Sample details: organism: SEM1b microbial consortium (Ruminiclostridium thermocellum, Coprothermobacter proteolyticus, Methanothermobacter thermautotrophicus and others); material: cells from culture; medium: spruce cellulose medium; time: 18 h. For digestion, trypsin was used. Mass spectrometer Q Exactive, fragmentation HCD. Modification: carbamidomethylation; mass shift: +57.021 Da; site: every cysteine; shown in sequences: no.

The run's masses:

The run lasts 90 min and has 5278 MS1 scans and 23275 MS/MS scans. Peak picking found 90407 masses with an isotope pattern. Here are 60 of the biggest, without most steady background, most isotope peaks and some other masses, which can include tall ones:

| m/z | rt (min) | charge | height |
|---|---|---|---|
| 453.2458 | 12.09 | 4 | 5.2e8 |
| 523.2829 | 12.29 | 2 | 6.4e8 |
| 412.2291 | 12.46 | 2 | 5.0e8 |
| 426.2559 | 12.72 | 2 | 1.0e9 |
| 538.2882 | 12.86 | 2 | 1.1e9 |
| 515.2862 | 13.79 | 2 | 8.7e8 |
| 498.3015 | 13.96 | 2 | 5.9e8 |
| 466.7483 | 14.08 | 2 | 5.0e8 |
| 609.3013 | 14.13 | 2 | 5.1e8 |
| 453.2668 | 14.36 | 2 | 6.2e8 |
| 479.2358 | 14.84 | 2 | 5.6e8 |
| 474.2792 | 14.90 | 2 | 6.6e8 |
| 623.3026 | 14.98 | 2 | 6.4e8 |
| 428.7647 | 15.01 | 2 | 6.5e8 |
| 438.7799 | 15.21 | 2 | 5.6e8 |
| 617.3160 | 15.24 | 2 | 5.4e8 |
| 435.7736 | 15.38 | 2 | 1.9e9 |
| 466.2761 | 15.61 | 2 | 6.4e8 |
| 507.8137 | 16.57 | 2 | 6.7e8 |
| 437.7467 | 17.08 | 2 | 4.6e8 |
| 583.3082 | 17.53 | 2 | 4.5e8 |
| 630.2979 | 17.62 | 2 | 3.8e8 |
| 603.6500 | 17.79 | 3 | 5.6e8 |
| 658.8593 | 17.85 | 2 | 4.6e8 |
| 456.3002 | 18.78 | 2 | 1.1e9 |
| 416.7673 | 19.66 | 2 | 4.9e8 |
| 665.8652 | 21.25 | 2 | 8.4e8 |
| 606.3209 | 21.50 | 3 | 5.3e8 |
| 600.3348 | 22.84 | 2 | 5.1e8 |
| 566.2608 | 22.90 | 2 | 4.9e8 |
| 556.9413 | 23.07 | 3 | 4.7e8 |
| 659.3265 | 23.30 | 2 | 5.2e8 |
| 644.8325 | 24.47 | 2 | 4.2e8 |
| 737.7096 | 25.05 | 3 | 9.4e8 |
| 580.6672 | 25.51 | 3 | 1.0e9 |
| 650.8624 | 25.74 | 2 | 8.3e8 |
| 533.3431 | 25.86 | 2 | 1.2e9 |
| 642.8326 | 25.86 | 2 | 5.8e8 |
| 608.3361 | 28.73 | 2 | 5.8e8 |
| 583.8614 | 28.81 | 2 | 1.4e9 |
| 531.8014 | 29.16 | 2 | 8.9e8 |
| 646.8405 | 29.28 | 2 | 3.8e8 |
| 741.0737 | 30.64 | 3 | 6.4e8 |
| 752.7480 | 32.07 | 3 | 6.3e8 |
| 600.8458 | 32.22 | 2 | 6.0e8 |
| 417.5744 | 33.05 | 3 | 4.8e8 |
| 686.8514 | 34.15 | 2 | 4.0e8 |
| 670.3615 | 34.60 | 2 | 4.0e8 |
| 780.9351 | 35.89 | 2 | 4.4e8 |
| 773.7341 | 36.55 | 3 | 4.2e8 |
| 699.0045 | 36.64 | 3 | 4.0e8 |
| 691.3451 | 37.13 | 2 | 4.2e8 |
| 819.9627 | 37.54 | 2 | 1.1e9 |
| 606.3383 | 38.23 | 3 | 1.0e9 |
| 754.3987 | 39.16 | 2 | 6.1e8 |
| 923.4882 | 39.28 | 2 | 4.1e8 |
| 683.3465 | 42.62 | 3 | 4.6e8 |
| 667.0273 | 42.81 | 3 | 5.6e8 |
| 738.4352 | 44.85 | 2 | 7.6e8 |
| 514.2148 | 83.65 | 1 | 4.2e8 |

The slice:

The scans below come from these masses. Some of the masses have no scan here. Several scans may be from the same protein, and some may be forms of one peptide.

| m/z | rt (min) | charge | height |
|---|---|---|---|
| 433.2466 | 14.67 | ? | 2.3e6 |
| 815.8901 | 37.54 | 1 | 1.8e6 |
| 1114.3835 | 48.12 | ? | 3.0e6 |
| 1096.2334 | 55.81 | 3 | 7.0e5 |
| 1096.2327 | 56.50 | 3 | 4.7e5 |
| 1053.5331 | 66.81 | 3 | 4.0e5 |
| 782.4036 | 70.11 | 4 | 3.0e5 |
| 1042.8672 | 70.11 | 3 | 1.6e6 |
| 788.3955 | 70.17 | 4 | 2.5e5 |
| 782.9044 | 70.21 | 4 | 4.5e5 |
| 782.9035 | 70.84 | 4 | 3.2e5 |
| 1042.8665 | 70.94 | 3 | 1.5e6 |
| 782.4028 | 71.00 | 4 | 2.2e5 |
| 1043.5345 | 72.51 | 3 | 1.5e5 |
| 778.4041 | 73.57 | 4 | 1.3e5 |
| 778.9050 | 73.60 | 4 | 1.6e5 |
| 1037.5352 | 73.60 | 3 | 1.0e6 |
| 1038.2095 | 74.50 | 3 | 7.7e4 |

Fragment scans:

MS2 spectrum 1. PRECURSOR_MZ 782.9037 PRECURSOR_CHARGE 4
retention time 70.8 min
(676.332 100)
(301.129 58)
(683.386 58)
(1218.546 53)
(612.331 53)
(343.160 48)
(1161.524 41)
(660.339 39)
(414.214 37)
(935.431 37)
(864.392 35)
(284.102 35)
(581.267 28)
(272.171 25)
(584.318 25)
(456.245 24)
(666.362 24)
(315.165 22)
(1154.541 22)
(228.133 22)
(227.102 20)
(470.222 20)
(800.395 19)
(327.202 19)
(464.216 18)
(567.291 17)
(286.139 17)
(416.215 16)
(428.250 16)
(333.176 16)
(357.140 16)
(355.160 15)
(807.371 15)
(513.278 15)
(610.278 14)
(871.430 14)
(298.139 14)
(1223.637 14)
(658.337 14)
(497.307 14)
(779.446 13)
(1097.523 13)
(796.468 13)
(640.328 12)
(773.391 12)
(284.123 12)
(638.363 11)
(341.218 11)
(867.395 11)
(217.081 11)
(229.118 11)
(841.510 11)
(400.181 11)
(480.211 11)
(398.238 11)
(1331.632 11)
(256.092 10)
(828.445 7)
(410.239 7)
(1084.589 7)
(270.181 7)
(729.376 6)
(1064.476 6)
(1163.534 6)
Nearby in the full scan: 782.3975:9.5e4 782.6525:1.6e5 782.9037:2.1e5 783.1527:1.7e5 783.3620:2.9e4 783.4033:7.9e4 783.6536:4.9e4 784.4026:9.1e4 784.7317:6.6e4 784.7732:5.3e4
Leading candidate: WNLVAVITDGTAVLGLGDIGPEAGM(ox)PVMEGK selected as M+2 [0.55]; WNLVAVITDGTAVLGLGDIGPEAGMPVM(ox)EGK selected as M+2 [0.40]
What each peak is (first sequence):
(676.332 100) n/a
(301.129 58) b2
(683.386 58) b6
(1218.546 53) y12
(612.331 53) n/a
(343.160 48) internal GLGD
(1161.524 41) y11
(660.339 39) y6
(414.214 37) b3
(935.431 37) y9
(864.392 35) y8
(284.102 35) b2-NH3
(581.267 28) y11++
(272.171 25) n/a
(584.318 25) b5
(456.245 24) n/a
(666.362 24) b6-NH3
(315.165 22) y3-H2O
(1154.541 22) y12-CH4SO
(228.133 22) internal NL
(227.102 20) internal PE
(470.222 20) n/a
(800.395 19) y8-CH4SO
(327.202 19) internal NLV
(464.216 18) y4
(567.291 17) b5-NH3
(286.139 17) internal LGD
(416.215 16) n/a
(428.250 16) n/a
(333.176 16) y3
(357.140 16) n/a
(355.160 15) internal GPEA
(807.371 15) y7
(513.278 15) b4
(610.278 14) n/a
(871.430 14) y9-CH4SO
(298.139 14) internal PEA
(1223.637 14) b12-H2O
(658.337 14) n/a
(497.307 14) n/a
(779.446 13) b7-NH3
(1097.523 13) y11-CH4SO
(796.468 13) b7
(640.328 12) n/a
(773.391 12) n/a
(284.123 12) internal GPE
(638.363 11) n/a
(341.218 11) internal AVLG
(867.395 11) n/a
(217.081 11) internal TD
(229.118 11) internal DI
(841.510 11) n/a
(400.181 11) n/a
(480.211 11) n/a
(398.238 11) internal NLVA
(1331.632 11) y13
(256.092 10) n/a
(828.445 7) n/a
(410.239 7) n/a
(1084.589 7) n/a
(270.181 7) internal VAV
(729.376 6) n/a
(1064.476 6) y10
(1163.534 6) n/a

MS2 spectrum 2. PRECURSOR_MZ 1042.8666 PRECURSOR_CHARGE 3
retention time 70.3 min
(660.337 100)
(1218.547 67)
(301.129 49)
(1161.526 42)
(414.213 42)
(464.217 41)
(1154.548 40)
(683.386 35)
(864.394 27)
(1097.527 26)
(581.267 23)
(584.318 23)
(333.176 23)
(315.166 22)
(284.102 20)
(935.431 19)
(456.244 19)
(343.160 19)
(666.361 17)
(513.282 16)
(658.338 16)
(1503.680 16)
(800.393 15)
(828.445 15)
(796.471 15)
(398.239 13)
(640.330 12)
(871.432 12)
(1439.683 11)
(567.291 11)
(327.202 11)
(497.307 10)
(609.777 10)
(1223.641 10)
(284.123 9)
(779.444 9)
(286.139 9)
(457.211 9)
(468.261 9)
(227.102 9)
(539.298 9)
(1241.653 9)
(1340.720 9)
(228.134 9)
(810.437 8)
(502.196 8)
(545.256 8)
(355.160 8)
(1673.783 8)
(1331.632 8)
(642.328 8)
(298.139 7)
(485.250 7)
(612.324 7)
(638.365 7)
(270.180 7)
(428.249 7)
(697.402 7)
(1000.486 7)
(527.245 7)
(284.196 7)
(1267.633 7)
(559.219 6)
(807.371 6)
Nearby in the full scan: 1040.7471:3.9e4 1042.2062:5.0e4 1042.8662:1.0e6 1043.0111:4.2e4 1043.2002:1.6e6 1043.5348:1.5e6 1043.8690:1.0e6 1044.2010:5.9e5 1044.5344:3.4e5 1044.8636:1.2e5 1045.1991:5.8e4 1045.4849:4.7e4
Leading candidate: WNLVAVITDGTAVLGLGDIGPEAGM(ox)PVMEGK [0.99]
What each peak is:
(660.337 100) y6
(1218.547 67) y12
(301.129 49) b2
(1161.526 42) y11
(414.213 42) b3
(464.217 41) y4
(1154.548 40) y12-CH4SO
(683.386 35) b6
(864.394 27) y8
(1097.527 26) y11-CH4SO
(581.267 23) y11++
(584.318 23) b5
(333.176 23) y3
(315.166 22) y3-H2O
(284.102 20) b2-NH3
(935.431 19) y9
(456.244 19) n/a
(343.160 19) internal GLGD
(666.361 17) b6-NH3
(513.282 16) b4
(658.338 16) n/a
(1503.680 16) y15
(800.393 15) y8-CH4SO
(828.445 15) n/a
(796.471 15) b7
(398.239 13) internal NLVA
(640.330 12) n/a
(871.432 12) y9-CH4SO
(1439.683 11) y15-CH4SO
(567.291 11) b5-NH3
(327.202 11) internal NLV
(497.307 10) n/a
(609.777 10) y12++
(1223.641 10) b12-H2O
(284.123 9) internal GPE
(779.444 9) b7-NH3
(286.139 9) internal LGD
(457.211 9) internal PVME
(468.261 9) n/a
(227.102 9) internal PE
(539.298 9) n/a
(1241.653 9) b12
(1340.720 9) b13
(228.134 9) internal NL
(810.437 8) n/a
(502.196 8) internal PEAGM(ox)
(545.256 8) n/a
(355.160 8) internal GPEA
(1673.783 8) y17
(1331.632 8) y13
(642.328 8) y6-H2O
(298.139 7) internal PEA
(485.250 7) n/a
(612.324 7) n/a
(638.365 7) n/a
(270.180 7) internal VAV
(428.249 7) n/a
(697.402 7) n/a
(1000.486 7) n/a
(527.245 7) n/a
(284.196 7) internal LVA
(1267.633 7) y13-CH4SO
(559.219 6) n/a
(807.371 6) y7

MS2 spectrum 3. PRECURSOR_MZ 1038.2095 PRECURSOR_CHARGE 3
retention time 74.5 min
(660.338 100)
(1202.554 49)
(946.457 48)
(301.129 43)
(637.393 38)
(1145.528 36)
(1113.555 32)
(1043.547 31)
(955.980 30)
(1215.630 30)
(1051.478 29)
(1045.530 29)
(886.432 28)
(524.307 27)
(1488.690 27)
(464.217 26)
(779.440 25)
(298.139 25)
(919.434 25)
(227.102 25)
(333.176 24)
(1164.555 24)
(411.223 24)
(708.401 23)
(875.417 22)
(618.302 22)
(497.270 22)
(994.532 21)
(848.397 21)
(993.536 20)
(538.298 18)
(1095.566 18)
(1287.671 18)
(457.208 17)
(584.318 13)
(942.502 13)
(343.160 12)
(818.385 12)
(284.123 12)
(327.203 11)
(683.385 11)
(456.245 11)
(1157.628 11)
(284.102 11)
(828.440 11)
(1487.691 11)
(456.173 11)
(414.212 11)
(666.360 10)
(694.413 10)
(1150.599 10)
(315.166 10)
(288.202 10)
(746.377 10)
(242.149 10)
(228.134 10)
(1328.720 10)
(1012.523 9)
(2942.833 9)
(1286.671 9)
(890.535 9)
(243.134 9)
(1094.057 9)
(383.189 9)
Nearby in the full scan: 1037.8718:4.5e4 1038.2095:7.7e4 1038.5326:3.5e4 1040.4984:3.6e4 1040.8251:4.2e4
Leading candidate: WNLVAVITDGTAVLGLGDIGPEAGMPVMEGK selected as M+2 [0.90]
What each peak is:
(660.338 100) y6
(1202.554 49) y12
(946.457 48) n/a
(301.129 43) b2
(637.393 38) n/a
(1145.528 36) y11
(1113.555 32) n/a
(1043.547 31) n/a
(955.980 30) n/a
(1215.630 30) n/a
(1051.478 29) n/a
(1045.530 29) n/a
(886.432 28) n/a
(524.307 27) n/a
(1488.690 27) y15 isotope
(464.217 26) y4
(779.440 25) b7-NH3
(298.139 25) internal PEA
(919.434 25) y9
(227.102 25) n/a
(333.176 24) y3
(1164.555 24) n/a
(411.223 24) n/a
(708.401 23) n/a
(875.417 22) n/a
(618.302 22) n/a
(497.270 22) n/a
(994.532 21) b9-H2O
(848.397 21) y8
(993.536 20) n/a
(538.298 18) n/a
(1095.566 18) n/a
(1287.671 18) n/a
(457.208 17) internal PVME
(584.318 13) b5
(942.502 13) n/a
(343.160 12) internal GLGD
(818.385 12) n/a
(284.123 12) internal GPE
(327.203 11) internal NLV
(683.385 11) b6
(456.245 11) n/a
(1157.628 11) n/a
(284.102 11) b2-NH3
(828.440 11) n/a
(1487.691 11) y15
(456.173 11) n/a
(414.212 11) b3
(666.360 10) b6-NH3
(694.413 10) n/a
(1150.599 10) n/a
(315.166 10) y3-H2O
(288.202 10) n/a
(746.377 10) n/a
(242.149 10) n/a
(228.134 10) internal GLG
(1328.720 10) n/a
(1012.523 9) n/a
(2942.833 9) n/a
(1286.671 9) n/a
(890.535 9) n/a
(243.134 9) n/a
(1094.057 9) n/a
(383.189 9) internal DIGP

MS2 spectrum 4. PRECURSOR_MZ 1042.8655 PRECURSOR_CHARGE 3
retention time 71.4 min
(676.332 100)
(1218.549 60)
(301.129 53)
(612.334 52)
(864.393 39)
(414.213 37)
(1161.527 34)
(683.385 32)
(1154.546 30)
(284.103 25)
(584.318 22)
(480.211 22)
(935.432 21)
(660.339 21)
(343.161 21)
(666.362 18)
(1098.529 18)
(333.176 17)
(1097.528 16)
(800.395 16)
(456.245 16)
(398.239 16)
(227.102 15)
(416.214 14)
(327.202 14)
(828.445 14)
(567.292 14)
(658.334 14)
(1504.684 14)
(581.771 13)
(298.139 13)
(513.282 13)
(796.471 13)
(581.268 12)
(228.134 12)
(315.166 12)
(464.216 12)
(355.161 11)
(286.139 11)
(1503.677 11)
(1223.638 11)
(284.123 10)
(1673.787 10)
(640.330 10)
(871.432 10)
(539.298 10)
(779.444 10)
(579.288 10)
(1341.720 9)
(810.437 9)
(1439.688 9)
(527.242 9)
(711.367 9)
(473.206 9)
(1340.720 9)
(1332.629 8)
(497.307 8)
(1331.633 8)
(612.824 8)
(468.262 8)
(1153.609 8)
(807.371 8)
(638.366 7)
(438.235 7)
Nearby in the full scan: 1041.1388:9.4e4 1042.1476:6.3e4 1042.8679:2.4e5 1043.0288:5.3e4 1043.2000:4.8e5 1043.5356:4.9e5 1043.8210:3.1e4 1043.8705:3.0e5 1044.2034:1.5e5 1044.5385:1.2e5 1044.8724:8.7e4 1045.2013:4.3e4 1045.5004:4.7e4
Same precursor as scan 2. A modification may sit on another residue here, which would move the fragments between the two sites. The peaks in common include scan 2's y8, y9, y11, y11++, y12, y13, y15 and y17.
Leading candidate: WNLVAVITDGTAVLGLGDIGPEAGMPVM(ox)EGK [0.98]
What each peak is:
(676.332 100) y6
(1218.549 60) y12
(301.129 53) b2
(612.334 52) y6-CH4SO
(864.393 39) y8
(414.213 37) b3
(1161.527 34) y11
(683.385 32) b6
(1154.546 30) y12-CH4SO
(284.103 25) b2-NH3
(584.318 22) b5
(480.211 22) y4
(935.432 21) y9
(660.339 21) n/a
(343.161 21) internal GLGD
(666.362 18) b6-NH3
(1098.529 18) y11-CH4SO isotope
(333.176 17) y3
(1097.528 16) y11-CH4SO
(800.395 16) y8-CH4SO
(456.245 16) n/a
(398.239 16) internal NLVA
(227.102 15) internal PE
(416.214 14) y4-CH4SO
(327.202 14) internal NLV
(828.445 14) n/a
(567.292 14) b5-NH3
(658.334 14) n/a
(1504.684 14) y15 isotope
(581.771 13) y11++ isotope
(298.139 13) internal PEA
(513.282 13) b4
(796.471 13) b7
(581.268 12) y11++
(228.134 12) internal NL
(315.166 12) y3-H2O
(464.216 12) n/a
(355.161 11) internal GPEA
(286.139 11) internal LGD
(1503.677 11) y15
(1223.638 11) b12-H2O
(284.123 10) internal GPE
(1673.787 10) y17
(640.330 10) n/a
(871.432 10) y9-CH4SO
(539.298 10) n/a
(779.444 10) b7-NH3
(579.288 10) n/a
(1341.720 9) b13 isotope
(810.437 9) n/a
(1439.688 9) y15-CH4SO
(527.242 9) n/a
(711.367 9) n/a
(473.206 9) internal PVM(ox)E
(1340.720 9) b13
(1332.629 8) y13 isotope
(497.307 8) n/a
(1331.633 8) y13
(612.824 8) n/a
(468.262 8) n/a
(1153.609 8) n/a
(807.371 8) y7
(638.366 7) n/a
(438.235 7) n/a

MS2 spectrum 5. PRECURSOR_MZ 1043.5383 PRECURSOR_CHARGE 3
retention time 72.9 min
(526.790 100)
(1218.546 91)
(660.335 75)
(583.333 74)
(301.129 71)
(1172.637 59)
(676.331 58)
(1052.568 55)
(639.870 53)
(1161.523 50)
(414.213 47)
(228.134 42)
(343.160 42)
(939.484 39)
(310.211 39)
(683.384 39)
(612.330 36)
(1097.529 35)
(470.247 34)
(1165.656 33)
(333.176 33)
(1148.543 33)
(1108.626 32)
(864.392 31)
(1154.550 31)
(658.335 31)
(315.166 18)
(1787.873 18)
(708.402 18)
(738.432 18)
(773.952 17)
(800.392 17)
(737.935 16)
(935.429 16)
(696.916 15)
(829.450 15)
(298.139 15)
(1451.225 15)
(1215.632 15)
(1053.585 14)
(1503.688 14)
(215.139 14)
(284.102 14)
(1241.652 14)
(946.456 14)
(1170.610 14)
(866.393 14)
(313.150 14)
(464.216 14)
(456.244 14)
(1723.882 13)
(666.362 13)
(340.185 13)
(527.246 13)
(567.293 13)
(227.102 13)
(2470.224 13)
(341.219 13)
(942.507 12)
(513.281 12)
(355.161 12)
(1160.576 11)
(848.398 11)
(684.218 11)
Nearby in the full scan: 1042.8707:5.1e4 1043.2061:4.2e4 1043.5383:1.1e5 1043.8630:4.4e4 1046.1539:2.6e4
Leading candidate: WNLVAVITDGTAVLGLGDIGPEAGM(ox)PVMEGK selected as M+2 [0.80]
What each peak is:
(526.790 100) n/a
(1218.546 91) y12
(660.335 75) y6
(583.333 74) n/a
(301.129 71) b2
(1172.637 59) n/a
(676.331 58) n/a
(1052.568 55) n/a
(639.870 53) n/a
(1161.523 50) y11
(414.213 47) b3
(228.134 42) internal GLG
(343.160 42) internal GLGD
(939.484 39) n/a
(310.211 39) n/a
(683.384 39) b6
(612.330 36) n/a
(1097.529 35) y11-CH4SO
(470.247 34) n/a
(1165.656 33) n/a
(333.176 33) y3
(1148.543 33) n/a
(1108.626 32) n/a
(864.392 31) y8
(1154.550 31) y12-CH4SO
(658.335 31) n/a
(315.166 18) y3-H2O
(1787.873 18) n/a
(708.402 18) n/a
(738.432 18) n/a
(773.952 17) n/a
(800.392 17) y8-CH4SO
(737.935 16) n/a
(935.429 16) y9
(696.916 15) n/a
(829.450 15) n/a
(298.139 15) internal PEA
(1451.225 15) n/a
(1215.632 15) n/a
(1053.585 14) n/a
(1503.688 14) y15
(215.139 14) n/a
(284.102 14) b2-NH3
(1241.652 14) b12
(946.456 14) n/a
(1170.610 14) b11
(866.393 14) n/a
(313.150 14) n/a
(464.216 14) y4
(456.244 14) n/a
(1723.882 13) n/a
(666.362 13) b6-NH3
(340.185 13) n/a
(527.246 13) n/a
(567.293 13) b5-NH3
(227.102 13) n/a
(2470.224 13) n/a
(341.219 13) internal AVLG
(942.507 12) n/a
(513.281 12) b4
(355.161 12) internal GPEA
(1160.576 11) n/a
(848.398 11) n/a
(684.218 11) n/a

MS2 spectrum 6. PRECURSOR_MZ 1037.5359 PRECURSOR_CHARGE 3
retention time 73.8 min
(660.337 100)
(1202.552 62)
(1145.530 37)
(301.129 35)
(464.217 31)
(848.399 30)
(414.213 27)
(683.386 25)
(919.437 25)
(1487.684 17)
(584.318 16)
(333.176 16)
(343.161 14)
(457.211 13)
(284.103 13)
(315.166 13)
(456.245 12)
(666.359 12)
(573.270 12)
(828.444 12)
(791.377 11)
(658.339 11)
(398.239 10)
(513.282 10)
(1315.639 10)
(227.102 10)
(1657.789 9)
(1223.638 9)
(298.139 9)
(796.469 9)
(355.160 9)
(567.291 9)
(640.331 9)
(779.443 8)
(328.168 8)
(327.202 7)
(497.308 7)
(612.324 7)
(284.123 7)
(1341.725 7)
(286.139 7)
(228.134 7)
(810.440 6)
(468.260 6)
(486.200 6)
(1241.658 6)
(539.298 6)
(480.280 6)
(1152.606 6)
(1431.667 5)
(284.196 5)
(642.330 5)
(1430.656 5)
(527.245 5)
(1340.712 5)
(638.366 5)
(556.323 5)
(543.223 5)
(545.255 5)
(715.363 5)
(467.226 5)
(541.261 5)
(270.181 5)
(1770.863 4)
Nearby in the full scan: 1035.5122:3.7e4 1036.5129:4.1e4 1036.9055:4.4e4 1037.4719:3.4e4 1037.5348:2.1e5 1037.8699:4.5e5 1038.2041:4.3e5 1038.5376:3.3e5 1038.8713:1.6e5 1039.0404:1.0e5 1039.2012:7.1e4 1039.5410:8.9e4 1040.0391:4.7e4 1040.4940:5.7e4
Against scan 4, this peptide measures about 15.99 Da lighter. The peaks in common include scan 4's b2, b3, b4, b5, b6, b7, b13 and y3. Shifted by that mass: that scan's y4 to 464.217, y6 to 660.337, y7 to 791.377, y8 to 848.399, y9 to 919.437.
Leading candidate: WNLVAVITDGTAVLGLGDIGPEAGMPVMEGK [0.99]
What each peak is:
(660.337 100) y6
(1202.552 62) y12
(1145.530 37) y11
(301.129 35) b2
(464.217 31) y4
(848.399 30) y8
(414.213 27) b3
(683.386 25) b6
(919.437 25) y9
(1487.684 17) y15
(584.318 16) b5
(333.176 16) y3
(343.161 14) internal GLGD
(457.211 13) internal PVME
(284.103 13) b2-NH3
(315.166 13) y3-H2O
(456.245 12) n/a
(666.359 12) b6-NH3
(573.270 12) y11++
(828.444 12) n/a
(791.377 11) y7
(658.339 11) n/a
(398.239 10) internal NLVA
(513.282 10) b4
(1315.639 10) y13
(227.102 10) internal PE
(1657.789 9) y17
(1223.638 9) b12-H2O
(298.139 9) internal PEA
(796.469 9) b7
(355.160 9) internal GPEA
(567.291 9) b5-NH3
(640.331 9) n/a
(779.443 8) b7-NH3
(328.168 8) internal MPV
(327.202 7) internal NLV
(497.308 7) n/a
(612.324 7) n/a
(284.123 7) internal GPE
(1341.725 7) b13 isotope
(286.139 7) internal LGD
(228.134 7) internal NL
(810.440 6) n/a
(468.260 6) n/a
(486.200 6) internal PEAGM
(1241.658 6) b12
(539.298 6) n/a
(480.280 6) n/a
(1152.606 6) b11-H2O
(1431.667 5) y14 isotope
(284.196 5) internal LVA
(642.330 5) y6-H2O
(1430.656 5) y14
(527.245 5) n/a
(1340.712 5) b13
(638.366 5) n/a
(556.323 5) a5
(543.223 5) n/a
(545.255 5) n/a
(715.363 5) n/a
(467.226 5) n/a
(541.261 5) n/a
(270.181 5) internal VAV
(1770.863 4) y18

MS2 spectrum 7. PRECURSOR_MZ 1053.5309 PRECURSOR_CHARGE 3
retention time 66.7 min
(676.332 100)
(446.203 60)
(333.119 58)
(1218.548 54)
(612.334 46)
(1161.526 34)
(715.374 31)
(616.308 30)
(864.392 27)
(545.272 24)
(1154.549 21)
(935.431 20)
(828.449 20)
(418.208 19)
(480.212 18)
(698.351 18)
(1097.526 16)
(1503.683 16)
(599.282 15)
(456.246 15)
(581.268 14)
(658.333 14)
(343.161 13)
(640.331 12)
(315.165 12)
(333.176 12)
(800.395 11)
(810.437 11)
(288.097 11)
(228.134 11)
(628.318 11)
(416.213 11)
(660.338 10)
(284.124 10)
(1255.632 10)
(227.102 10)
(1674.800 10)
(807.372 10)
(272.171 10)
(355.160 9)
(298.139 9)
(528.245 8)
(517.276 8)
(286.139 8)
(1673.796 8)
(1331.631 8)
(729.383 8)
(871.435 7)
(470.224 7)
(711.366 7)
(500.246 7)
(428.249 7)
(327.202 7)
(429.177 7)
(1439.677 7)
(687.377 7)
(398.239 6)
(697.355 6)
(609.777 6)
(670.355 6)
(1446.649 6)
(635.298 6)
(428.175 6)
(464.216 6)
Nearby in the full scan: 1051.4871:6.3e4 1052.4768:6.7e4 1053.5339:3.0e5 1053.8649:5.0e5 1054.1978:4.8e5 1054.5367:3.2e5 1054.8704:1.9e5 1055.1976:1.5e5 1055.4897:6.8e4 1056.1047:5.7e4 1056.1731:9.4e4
Relative to scan 2, the neutral mass is about 31.99 Da heavier. Recurring here: that scan's y9, y11, y11++, y12, y12++, y13, y15 and y17. Shifted by that mass: that scan's b2 to 333.119, b3 to 446.203, b4 to 545.272, b5 to 616.308, b6 to 715.374.
Leading candidate: W(diox)NLVAVITDGTAVLGLGDIGPEAGMPVM(ox)EGK [0.85]
What each peak is:
(676.332 100) y6
(446.203 60) b3
(333.119 58) b2
(1218.548 54) y12
(612.334 46) y6-CH4SO
(1161.526 34) y11
(715.374 31) b6
(616.308 30) b5
(864.392 27) y8
(545.272 24) b4
(1154.549 21) y12-CH4SO
(935.431 20) y9
(828.449 20) n/a
(418.208 19) a3
(480.212 18) y4
(698.351 18) b6-NH3
(1097.526 16) y11-CH4SO
(1503.683 16) y15
(599.282 15) b5-NH3
(456.246 15) n/a
(581.268 14) y11++
(658.333 14) n/a
(343.161 13) internal GLGD
(640.331 12) n/a
(315.165 12) y3-H2O
(333.176 12) y3
(800.395 11) y8-CH4SO
(810.437 11) n/a
(288.097 11) n/a
(228.134 11) internal NL
(628.318 11) n/a
(416.213 11) y4-CH4SO
(660.338 10) n/a
(284.124 10) internal GPE
(1255.632 10) b12-H2O
(227.102 10) internal PE
(1674.800 10) y17 isotope
(807.372 10) y7
(272.171 10) n/a
(355.160 9) internal GPEA
(298.139 9) internal PEA
(528.245 8) b4-NH3
(517.276 8) a4
(286.139 8) internal LGD
(1673.796 8) y17
(1331.631 8) y13
(729.383 8) n/a
(871.435 7) y9-CH4SO
(470.224 7) n/a
(711.366 7) n/a
(500.246 7) n/a
(428.249 7) n/a
(327.202 7) internal NLV
(429.177 7) b3-NH3
(1439.677 7) y15-CH4SO
(687.377 7) a6
(398.239 6) internal NLVA
(697.355 6) n/a
(609.777 6) y12++
(670.355 6) n/a
(1446.649 6) y14
(635.298 6) n/a
(428.175 6) n/a
(464.216 6) n/a

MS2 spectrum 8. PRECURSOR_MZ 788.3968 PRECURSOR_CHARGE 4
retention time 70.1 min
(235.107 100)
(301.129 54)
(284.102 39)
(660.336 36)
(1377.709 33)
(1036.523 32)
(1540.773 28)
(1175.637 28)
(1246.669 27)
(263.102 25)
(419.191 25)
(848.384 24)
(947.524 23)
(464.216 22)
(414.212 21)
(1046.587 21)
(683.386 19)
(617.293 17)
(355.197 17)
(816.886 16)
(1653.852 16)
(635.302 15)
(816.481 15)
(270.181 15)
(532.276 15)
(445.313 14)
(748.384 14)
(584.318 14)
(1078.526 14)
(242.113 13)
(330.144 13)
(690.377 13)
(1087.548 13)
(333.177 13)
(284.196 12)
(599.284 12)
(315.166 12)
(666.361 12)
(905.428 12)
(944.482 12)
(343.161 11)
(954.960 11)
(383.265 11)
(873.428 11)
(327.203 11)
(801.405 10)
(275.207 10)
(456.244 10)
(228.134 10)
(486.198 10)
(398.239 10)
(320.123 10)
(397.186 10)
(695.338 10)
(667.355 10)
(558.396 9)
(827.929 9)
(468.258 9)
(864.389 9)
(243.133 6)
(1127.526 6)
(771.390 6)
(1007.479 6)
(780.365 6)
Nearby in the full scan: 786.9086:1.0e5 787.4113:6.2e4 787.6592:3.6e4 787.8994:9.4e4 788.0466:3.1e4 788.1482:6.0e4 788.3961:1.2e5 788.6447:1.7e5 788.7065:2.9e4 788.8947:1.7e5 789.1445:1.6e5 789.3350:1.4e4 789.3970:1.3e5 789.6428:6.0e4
Leading candidate: WNLVAVITDGTAVLGLGDIGPEAGM(ox)PVMEGK and an aluminium ion in place of three protons (+23.958 Da), position not fixed by the fragments [0.40]
What each peak is:
(235.107 100) n/a
(301.129 54) b2
(284.102 39) b2-NH3
(660.336 36) y6
(1377.709 33) n/a
(1036.523 32) n/a
(1540.773 28) n/a
(1175.637 28) n/a
(1246.669 27) n/a
(263.102 25) n/a
(419.191 25) n/a
(848.384 24) n/a
(947.524 23) n/a
(464.216 22) y4
(414.212 21) b3
(1046.587 21) n/a
(683.386 19) b6
(617.293 17) n/a
(355.197 17) n/a
(816.886 16) n/a
(1653.852 16) n/a
(635.302 15) n/a
(816.481 15) n/a
(270.181 15) internal VAV
(532.276 15) n/a
(445.313 14) n/a
(748.384 14) n/a
(584.318 14) b5
(1078.526 14) n/a
(242.113 13) n/a
(330.144 13) n/a
(690.377 13) n/a
(1087.548 13) n/a
(333.177 13) y3
(284.196 12) internal LVA
(599.284 12) n/a
(315.166 12) y3-H2O
(666.361 12) b6-NH3
(905.428 12) n/a
(944.482 12) n/a
(343.161 11) internal GLGD
(954.960 11) n/a
(383.265 11) internal LVAV
(873.428 11) n/a
(327.203 11) internal NLV
(801.405 10) n/a
(275.207 10) n/a
(456.244 10) n/a
(228.134 10) internal GLG
(486.198 10) n/a
(398.239 10) internal NLVA
(320.123 10) n/a
(397.186 10) b3-NH3
(695.338 10) n/a
(667.355 10) n/a
(558.396 9) n/a
(827.929 9) n/a
(468.258 9) n/a
(864.389 9) y8
(243.133 6) n/a
(1127.526 6) y23++
(771.390 6) n/a
(1007.479 6) n/a
(780.365 6) n/a

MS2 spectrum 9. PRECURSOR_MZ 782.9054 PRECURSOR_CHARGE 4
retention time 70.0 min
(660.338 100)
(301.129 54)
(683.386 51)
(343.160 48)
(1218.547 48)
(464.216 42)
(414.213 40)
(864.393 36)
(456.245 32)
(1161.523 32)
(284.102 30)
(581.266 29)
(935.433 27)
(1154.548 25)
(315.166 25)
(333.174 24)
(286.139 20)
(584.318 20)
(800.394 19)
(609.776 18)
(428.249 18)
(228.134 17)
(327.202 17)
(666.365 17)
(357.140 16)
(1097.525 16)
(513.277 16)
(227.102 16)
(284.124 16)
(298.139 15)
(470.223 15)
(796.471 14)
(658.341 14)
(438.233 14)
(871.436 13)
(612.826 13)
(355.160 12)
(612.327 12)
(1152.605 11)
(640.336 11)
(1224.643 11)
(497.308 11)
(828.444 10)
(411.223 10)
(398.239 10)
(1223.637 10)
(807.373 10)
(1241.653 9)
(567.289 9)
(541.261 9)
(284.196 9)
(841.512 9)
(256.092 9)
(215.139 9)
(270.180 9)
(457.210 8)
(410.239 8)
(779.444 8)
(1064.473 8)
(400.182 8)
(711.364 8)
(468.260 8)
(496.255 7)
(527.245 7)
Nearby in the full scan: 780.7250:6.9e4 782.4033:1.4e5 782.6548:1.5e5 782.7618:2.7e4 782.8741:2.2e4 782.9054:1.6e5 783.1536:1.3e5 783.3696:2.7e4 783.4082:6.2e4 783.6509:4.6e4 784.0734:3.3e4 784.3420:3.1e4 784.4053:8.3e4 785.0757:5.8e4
Leading candidate: WNLVAVITDGTAVLGLGDIGPEAGM(ox)PVMEGK selected as M+2 [0.99]
What each peak is:
(660.338 100) y6
(301.129 54) b2
(683.386 51) b6
(343.160 48) internal GLGD
(1218.547 48) y12
(464.216 42) y4
(414.213 40) b3
(864.393 36) y8
(456.245 32) n/a
(1161.523 32) y11
(284.102 30) b2-NH3
(581.266 29) y11++
(935.433 27) y9
(1154.548 25) y12-CH4SO
(315.166 25) y3-H2O
(333.174 24) y3
(286.139 20) internal LGD
(584.318 20) b5
(800.394 19) y8-CH4SO
(609.776 18) y12++
(428.249 18) n/a
(228.134 17) internal NL
(327.202 17) internal NLV
(666.365 17) b6-NH3
(357.140 16) n/a
(1097.525 16) y11-CH4SO
(513.277 16) b4
(227.102 16) internal PE
(284.124 16) internal GPE
(298.139 15) internal PEA
(470.223 15) n/a
(796.471 14) b7
(658.341 14) n/a
(438.233 14) n/a
(871.436 13) y9-CH4SO
(612.826 13) n/a
(355.160 12) internal GPEA
(612.327 12) n/a
(1152.605 11) b11-H2O
(640.336 11) n/a
(1224.643 11) b12-H2O isotope
(497.308 11) n/a
(828.444 10) n/a
(411.223 10) n/a
(398.239 10) internal NLVA
(1223.637 10) b12-H2O
(807.373 10) y7
(1241.653 9) b12
(567.289 9) b5-NH3
(541.261 9) n/a
(284.196 9) internal LVA
(841.512 9) n/a
(256.092 9) n/a
(215.139 9) internal IT
(270.180 9) internal VAV
(457.210 8) internal PVME
(410.239 8) n/a
(779.444 8) b7-NH3
(1064.473 8) y10
(400.182 8) n/a
(711.364 8) n/a
(468.260 8) n/a
(496.255 7) b4-NH3
(527.245 7) n/a

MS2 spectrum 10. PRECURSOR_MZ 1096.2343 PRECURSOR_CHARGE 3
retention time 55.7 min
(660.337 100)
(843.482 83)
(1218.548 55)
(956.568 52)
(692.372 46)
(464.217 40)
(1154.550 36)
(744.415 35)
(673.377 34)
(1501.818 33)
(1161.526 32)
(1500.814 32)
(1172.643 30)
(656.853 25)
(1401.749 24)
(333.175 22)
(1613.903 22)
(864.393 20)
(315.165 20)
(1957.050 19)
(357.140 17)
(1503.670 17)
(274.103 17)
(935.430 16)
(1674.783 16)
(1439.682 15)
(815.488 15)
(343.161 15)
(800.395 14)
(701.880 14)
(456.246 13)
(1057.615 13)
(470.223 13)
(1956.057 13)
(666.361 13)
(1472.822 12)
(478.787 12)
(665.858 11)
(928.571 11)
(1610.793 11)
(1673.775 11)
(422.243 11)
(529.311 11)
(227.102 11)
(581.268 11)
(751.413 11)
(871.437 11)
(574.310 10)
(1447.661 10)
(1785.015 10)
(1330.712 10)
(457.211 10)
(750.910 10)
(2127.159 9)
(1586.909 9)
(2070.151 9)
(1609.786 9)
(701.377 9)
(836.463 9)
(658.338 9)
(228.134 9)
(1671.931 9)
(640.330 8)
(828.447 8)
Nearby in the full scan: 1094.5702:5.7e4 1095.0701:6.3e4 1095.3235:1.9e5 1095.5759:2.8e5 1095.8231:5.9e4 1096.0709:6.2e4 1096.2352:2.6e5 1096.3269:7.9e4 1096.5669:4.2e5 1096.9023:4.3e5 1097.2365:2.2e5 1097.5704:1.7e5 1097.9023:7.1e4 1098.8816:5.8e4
Relative to scan 2, the neutral mass is about 160.10 Da heavier. Shared peaks include that scan's y6, y8, y9, y11, y11++, y12, y15 and y17. Shifted by that mass: scan 2's b3 to 574.310 (b4 here), b4 to 673.377 (b5 here), b5 to 744.415 (b6 here), b6 to 843.482 (b7 here), b7 to 956.568 (b8 here).
Leading candidate: RW(kyn)NLVAVITDGTAVLGLGDIGPEAGM(ox)PVMEGK [0.85]
What each peak is:
(660.337 100) y6
(843.482 83) b7
(1218.548 55) y12
(956.568 52) b8
(692.372 46) b13-H2O++
(464.217 40) y4
(1154.550 36) y12-CH4SO
(744.415 35) b6
(673.377 34) b5
(1501.818 33) b14 isotope
(1161.526 32) y11
(1500.814 32) b14
(1172.643 30) b10
(656.853 25) b12-H2O++
(1401.749 24) b13
(333.175 22) y3
(1613.903 22) b15
(864.393 20) y8
(315.165 20) y3-H2O
(1957.050 19) b19 isotope
(357.140 17) n/a
(1503.670 17) y15
(274.103 17) internal TDG
(935.430 16) y9
(1674.783 16) y17 isotope
(1439.682 15) y15-CH4SO
(815.488 15) a7
(343.161 15) internal GLGD
(800.395 14) y8-CH4SO
(701.880 14) b13++ isotope
(456.246 13) n/a
(1057.615 13) b9
(470.223 13) n/a
(1956.057 13) b19
(666.361 13) b12++ isotope
(1472.822 12) a14
(478.787 12) b8++
(665.858 11) b12++
(928.571 11) a8
(1610.793 11) y17-CH4SO isotope
(1673.775 11) y17
(422.243 11) b7++
(529.311 11) b9++
(227.102 11) internal PE
(581.268 11) y11++
(751.413 11) b14++ isotope
(871.437 11) y9-CH4SO
(574.310 10) b4
(1447.661 10) n/a
(1785.015 10) n/a
(1330.712 10) b12
(457.211 10) internal PVME
(750.910 10) b14++
(2127.159 9) n/a
(1586.909 9) n/a
(2070.151 9) n/a
(1609.786 9) y17-CH4SO
(701.377 9) b13++
(836.463 9) n/a
(658.338 9) n/a
(228.134 9) internal NL
(1671.931 9) n/a
(640.330 8) n/a
(828.447 8) n/a

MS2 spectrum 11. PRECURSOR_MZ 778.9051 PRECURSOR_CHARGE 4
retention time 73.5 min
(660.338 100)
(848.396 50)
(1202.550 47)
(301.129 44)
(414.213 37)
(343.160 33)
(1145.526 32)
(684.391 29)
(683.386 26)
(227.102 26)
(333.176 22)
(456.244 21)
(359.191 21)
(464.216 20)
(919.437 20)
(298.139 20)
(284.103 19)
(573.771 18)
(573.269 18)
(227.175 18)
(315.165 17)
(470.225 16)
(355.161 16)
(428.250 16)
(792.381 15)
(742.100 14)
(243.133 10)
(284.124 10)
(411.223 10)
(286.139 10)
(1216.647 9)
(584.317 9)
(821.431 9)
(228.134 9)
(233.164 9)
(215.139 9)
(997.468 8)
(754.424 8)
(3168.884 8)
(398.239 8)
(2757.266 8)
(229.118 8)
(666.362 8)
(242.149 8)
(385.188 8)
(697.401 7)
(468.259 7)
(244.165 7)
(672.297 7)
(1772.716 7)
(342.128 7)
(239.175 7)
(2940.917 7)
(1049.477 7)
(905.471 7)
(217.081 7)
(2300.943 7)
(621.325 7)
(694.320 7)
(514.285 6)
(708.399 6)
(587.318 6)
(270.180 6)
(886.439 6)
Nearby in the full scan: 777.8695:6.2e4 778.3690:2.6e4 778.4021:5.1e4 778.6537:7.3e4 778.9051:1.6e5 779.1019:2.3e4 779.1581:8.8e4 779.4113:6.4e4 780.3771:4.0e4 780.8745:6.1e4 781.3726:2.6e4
Leading candidate: WNLVAVITDGTAVLGLGDIGPEAGMPVMEGK selected as M+2 [0.90]
What each peak is:
(660.338 100) y6
(848.396 50) y8
(1202.550 47) y12
(301.129 44) b2
(414.213 37) b3
(343.160 33) internal GLGD
(1145.526 32) y11
(684.391 29) b6 isotope
(683.386 26) b6
(227.102 26) internal PE
(333.176 22) y3
(456.244 21) n/a
(359.191 21) n/a
(464.216 20) y4
(919.437 20) y9
(298.139 20) internal PEA
(284.103 19) b2-NH3
(573.771 18) y11++ isotope
(573.269 18) y11++
(227.175 18) n/a
(315.165 17) y3-H2O
(470.225 16) n/a
(355.161 16) internal GPEA
(428.250 16) n/a
(792.381 15) y16-NH3++
(742.100 14) n/a
(243.133 10) n/a
(284.124 10) internal GPE
(411.223 10) n/a
(286.139 10) internal LGD
(1216.647 9) n/a
(584.317 9) b5
(821.431 9) n/a
(228.134 9) internal NL
(233.164 9) n/a
(215.139 9) internal IT
(997.468 8) n/a
(754.424 8) n/a
(3168.884 8) n/a
(398.239 8) internal NLVA
(2757.266 8) n/a
(229.118 8) internal DI
(666.362 8) b6-NH3
(242.149 8) n/a
(385.188 8) internal GMPV
(697.401 7) n/a
(468.259 7) n/a
(244.165 7) n/a
(672.297 7) n/a
(1772.716 7) n/a
(342.128 7) n/a
(239.175 7) n/a
(2940.917 7) n/a
(1049.477 7) n/a
(905.471 7) n/a
(217.081 7) internal TD
(2300.943 7) n/a
(621.325 7) n/a
(694.320 7) n/a
(514.285 6) n/a
(708.399 6) n/a
(587.318 6) n/a
(270.180 6) internal VAV
(886.439 6) n/a

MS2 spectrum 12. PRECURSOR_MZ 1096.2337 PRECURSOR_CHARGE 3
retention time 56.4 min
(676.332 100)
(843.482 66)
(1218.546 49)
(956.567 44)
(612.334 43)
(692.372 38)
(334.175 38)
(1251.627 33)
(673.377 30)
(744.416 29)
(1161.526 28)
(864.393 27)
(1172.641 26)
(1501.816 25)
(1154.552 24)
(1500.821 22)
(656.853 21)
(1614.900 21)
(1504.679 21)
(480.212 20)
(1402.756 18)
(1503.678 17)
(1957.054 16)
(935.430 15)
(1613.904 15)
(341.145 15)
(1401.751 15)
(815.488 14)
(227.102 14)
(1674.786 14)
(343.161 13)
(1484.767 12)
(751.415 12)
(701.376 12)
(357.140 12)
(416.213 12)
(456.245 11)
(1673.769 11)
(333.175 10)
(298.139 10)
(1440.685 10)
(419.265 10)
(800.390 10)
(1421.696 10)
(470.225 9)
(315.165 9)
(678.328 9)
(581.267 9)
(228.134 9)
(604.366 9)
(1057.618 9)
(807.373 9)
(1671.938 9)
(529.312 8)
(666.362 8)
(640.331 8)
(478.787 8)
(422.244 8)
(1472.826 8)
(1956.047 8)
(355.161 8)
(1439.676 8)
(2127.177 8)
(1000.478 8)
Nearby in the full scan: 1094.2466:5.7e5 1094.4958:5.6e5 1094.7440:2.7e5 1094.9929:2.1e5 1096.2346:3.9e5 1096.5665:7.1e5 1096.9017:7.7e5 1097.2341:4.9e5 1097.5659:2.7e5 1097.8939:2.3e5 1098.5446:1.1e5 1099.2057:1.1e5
Same precursor as scan 10. A modification may sit on another residue here, which would move the fragments between the two sites. Shared peaks include scan 10's b19, y3, y8, y9, y11, y11++, y12 and y15.
Leading candidate: RW(kyn)NLVAVITDGTAVLGLGDIGPEAGMPVM(ox)EGK [0.85]
What each peak is:
(676.332 100) y6
(843.482 66) b7
(1218.546 49) y12
(956.567 44) b8
(612.334 43) y6-CH4SO
(692.372 38) b13-H2O++
(334.175 38) n/a
(1251.627 33) n/a
(673.377 30) b5
(744.416 29) b6
(1161.526 28) y11
(864.393 27) y8
(1172.641 26) b10
(1501.816 25) b14 isotope
(1154.552 24) y12-CH4SO
(1500.821 22) b14
(656.853 21) b12-H2O++
(1614.900 21) b15 isotope
(1504.679 21) y15 isotope
(480.212 20) y4
(1402.756 18) b13 isotope
(1503.678 17) y15
(1957.054 16) b19 isotope
(935.430 15) y9
(1613.904 15) b15
(341.145 15) n/a
(1401.751 15) b13
(815.488 14) a7
(227.102 14) internal PE
(1674.786 14) n/a
(343.161 13) internal GLGD
(1484.767 12) n/a
(751.415 12) n/a
(701.376 12) b13++
(357.140 12) n/a
(416.213 12) y4-CH4SO
(456.245 11) n/a
(1673.769 11) n/a
(333.175 10) y3
(298.139 10) internal PEA
(1440.685 10) y15-CH4SO isotope
(419.265 10) n/a
(800.390 10) y8-CH4SO
(1421.696 10) n/a
(470.225 9) n/a
(315.165 9) y3-H2O
(678.328 9) n/a
(581.267 9) y11++
(228.134 9) internal NL
(604.366 9) n/a
(1057.618 9) b9
(807.373 9) y7
(1671.938 9) n/a
(529.312 8) b9++
(666.362 8) n/a
(640.331 8) n/a
(478.787 8) b8++
(422.244 8) b7++
(1472.826 8) a14
(1956.047 8) b19
(355.161 8) internal GPEA
(1439.676 8) y15-CH4SO
(2127.177 8) n/a
(1000.478 8) y10-CH4SO

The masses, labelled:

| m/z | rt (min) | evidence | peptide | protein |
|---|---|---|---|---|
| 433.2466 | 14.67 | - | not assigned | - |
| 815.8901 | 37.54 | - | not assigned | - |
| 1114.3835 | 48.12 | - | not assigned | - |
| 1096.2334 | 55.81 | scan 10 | RW(kyn)NLVAVITDGTAVLGLGDIGPEAGM(ox)PVMEGK | Malic protein NAD-binding protein (A3DCA3) |
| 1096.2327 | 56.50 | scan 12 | RW(kyn)NLVAVITDGTAVLGLGDIGPEAGMPVM(ox)EGK | Malic protein NAD-binding protein (A3DCA3) |
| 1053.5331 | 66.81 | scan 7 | W(diox)NLVAVITDGTAVLGLGDIGPEAGMPVM(ox)EGK | Malic protein NAD-binding protein (A3DCA3) |
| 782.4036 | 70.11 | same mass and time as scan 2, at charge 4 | WNLVAVITDGTAVLGLGDIGPEAGM(ox)PVMEGK | Malic protein NAD-binding protein (A3DCA3) |
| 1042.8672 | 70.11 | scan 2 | WNLVAVITDGTAVLGLGDIGPEAGM(ox)PVMEGK | Malic protein NAD-binding protein (A3DCA3) |
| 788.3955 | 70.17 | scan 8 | WNLVAVITDGTAVLGLGDIGPEAGM(ox)PVMEGK and an aluminium ion in place of three protons (+23.958 Da), position not fixed by the fragments (only a guess) | Malic protein NAD-binding protein (A3DCA3), if the peptide is right |
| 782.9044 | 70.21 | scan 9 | WNLVAVITDGTAVLGLGDIGPEAGM(ox)PVMEGK selected as M+2 | Malic protein NAD-binding protein (A3DCA3) |
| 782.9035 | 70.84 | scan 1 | WNLVAVITDGTAVLGLGDIGPEAGM(ox)PVMEGK selected as M+2 (site uncertain) | Malic protein NAD-binding protein (A3DCA3) |
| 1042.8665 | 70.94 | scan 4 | WNLVAVITDGTAVLGLGDIGPEAGMPVM(ox)EGK | Malic protein NAD-binding protein (A3DCA3) |
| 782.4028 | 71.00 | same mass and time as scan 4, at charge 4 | WNLVAVITDGTAVLGLGDIGPEAGMPVM(ox)EGK | Malic protein NAD-binding protein (A3DCA3) |
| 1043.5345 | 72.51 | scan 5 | WNLVAVITDGTAVLGLGDIGPEAGM(ox)PVMEGK selected as M+2 (uncertain) | Malic protein NAD-binding protein (A3DCA3), if the peptide is right |
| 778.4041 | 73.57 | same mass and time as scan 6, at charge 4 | WNLVAVITDGTAVLGLGDIGPEAGMPVMEGK | Malic protein NAD-binding protein (A3DCA3) |
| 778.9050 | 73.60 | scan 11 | WNLVAVITDGTAVLGLGDIGPEAGMPVMEGK selected as M+2 | Malic protein NAD-binding protein (A3DCA3) |
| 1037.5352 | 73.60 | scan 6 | WNLVAVITDGTAVLGLGDIGPEAGMPVMEGK | Malic protein NAD-binding protein (A3DCA3) |
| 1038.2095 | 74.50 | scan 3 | WNLVAVITDGTAVLGLGDIGPEAGMPVMEGK selected as M+2 | Malic protein NAD-binding protein (A3DCA3) |

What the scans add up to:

- Scans 1, 2, 3, 4, 6, 7, 9, 10, 11 and 12: 2 peptides of Malic protein NAD-binding protein (Cthe_0344, A3DCA3, Acetivibrio thermocellus). These scans cover residues 60-91 of its 390 residues. Scans 5 and 8 may belong here too.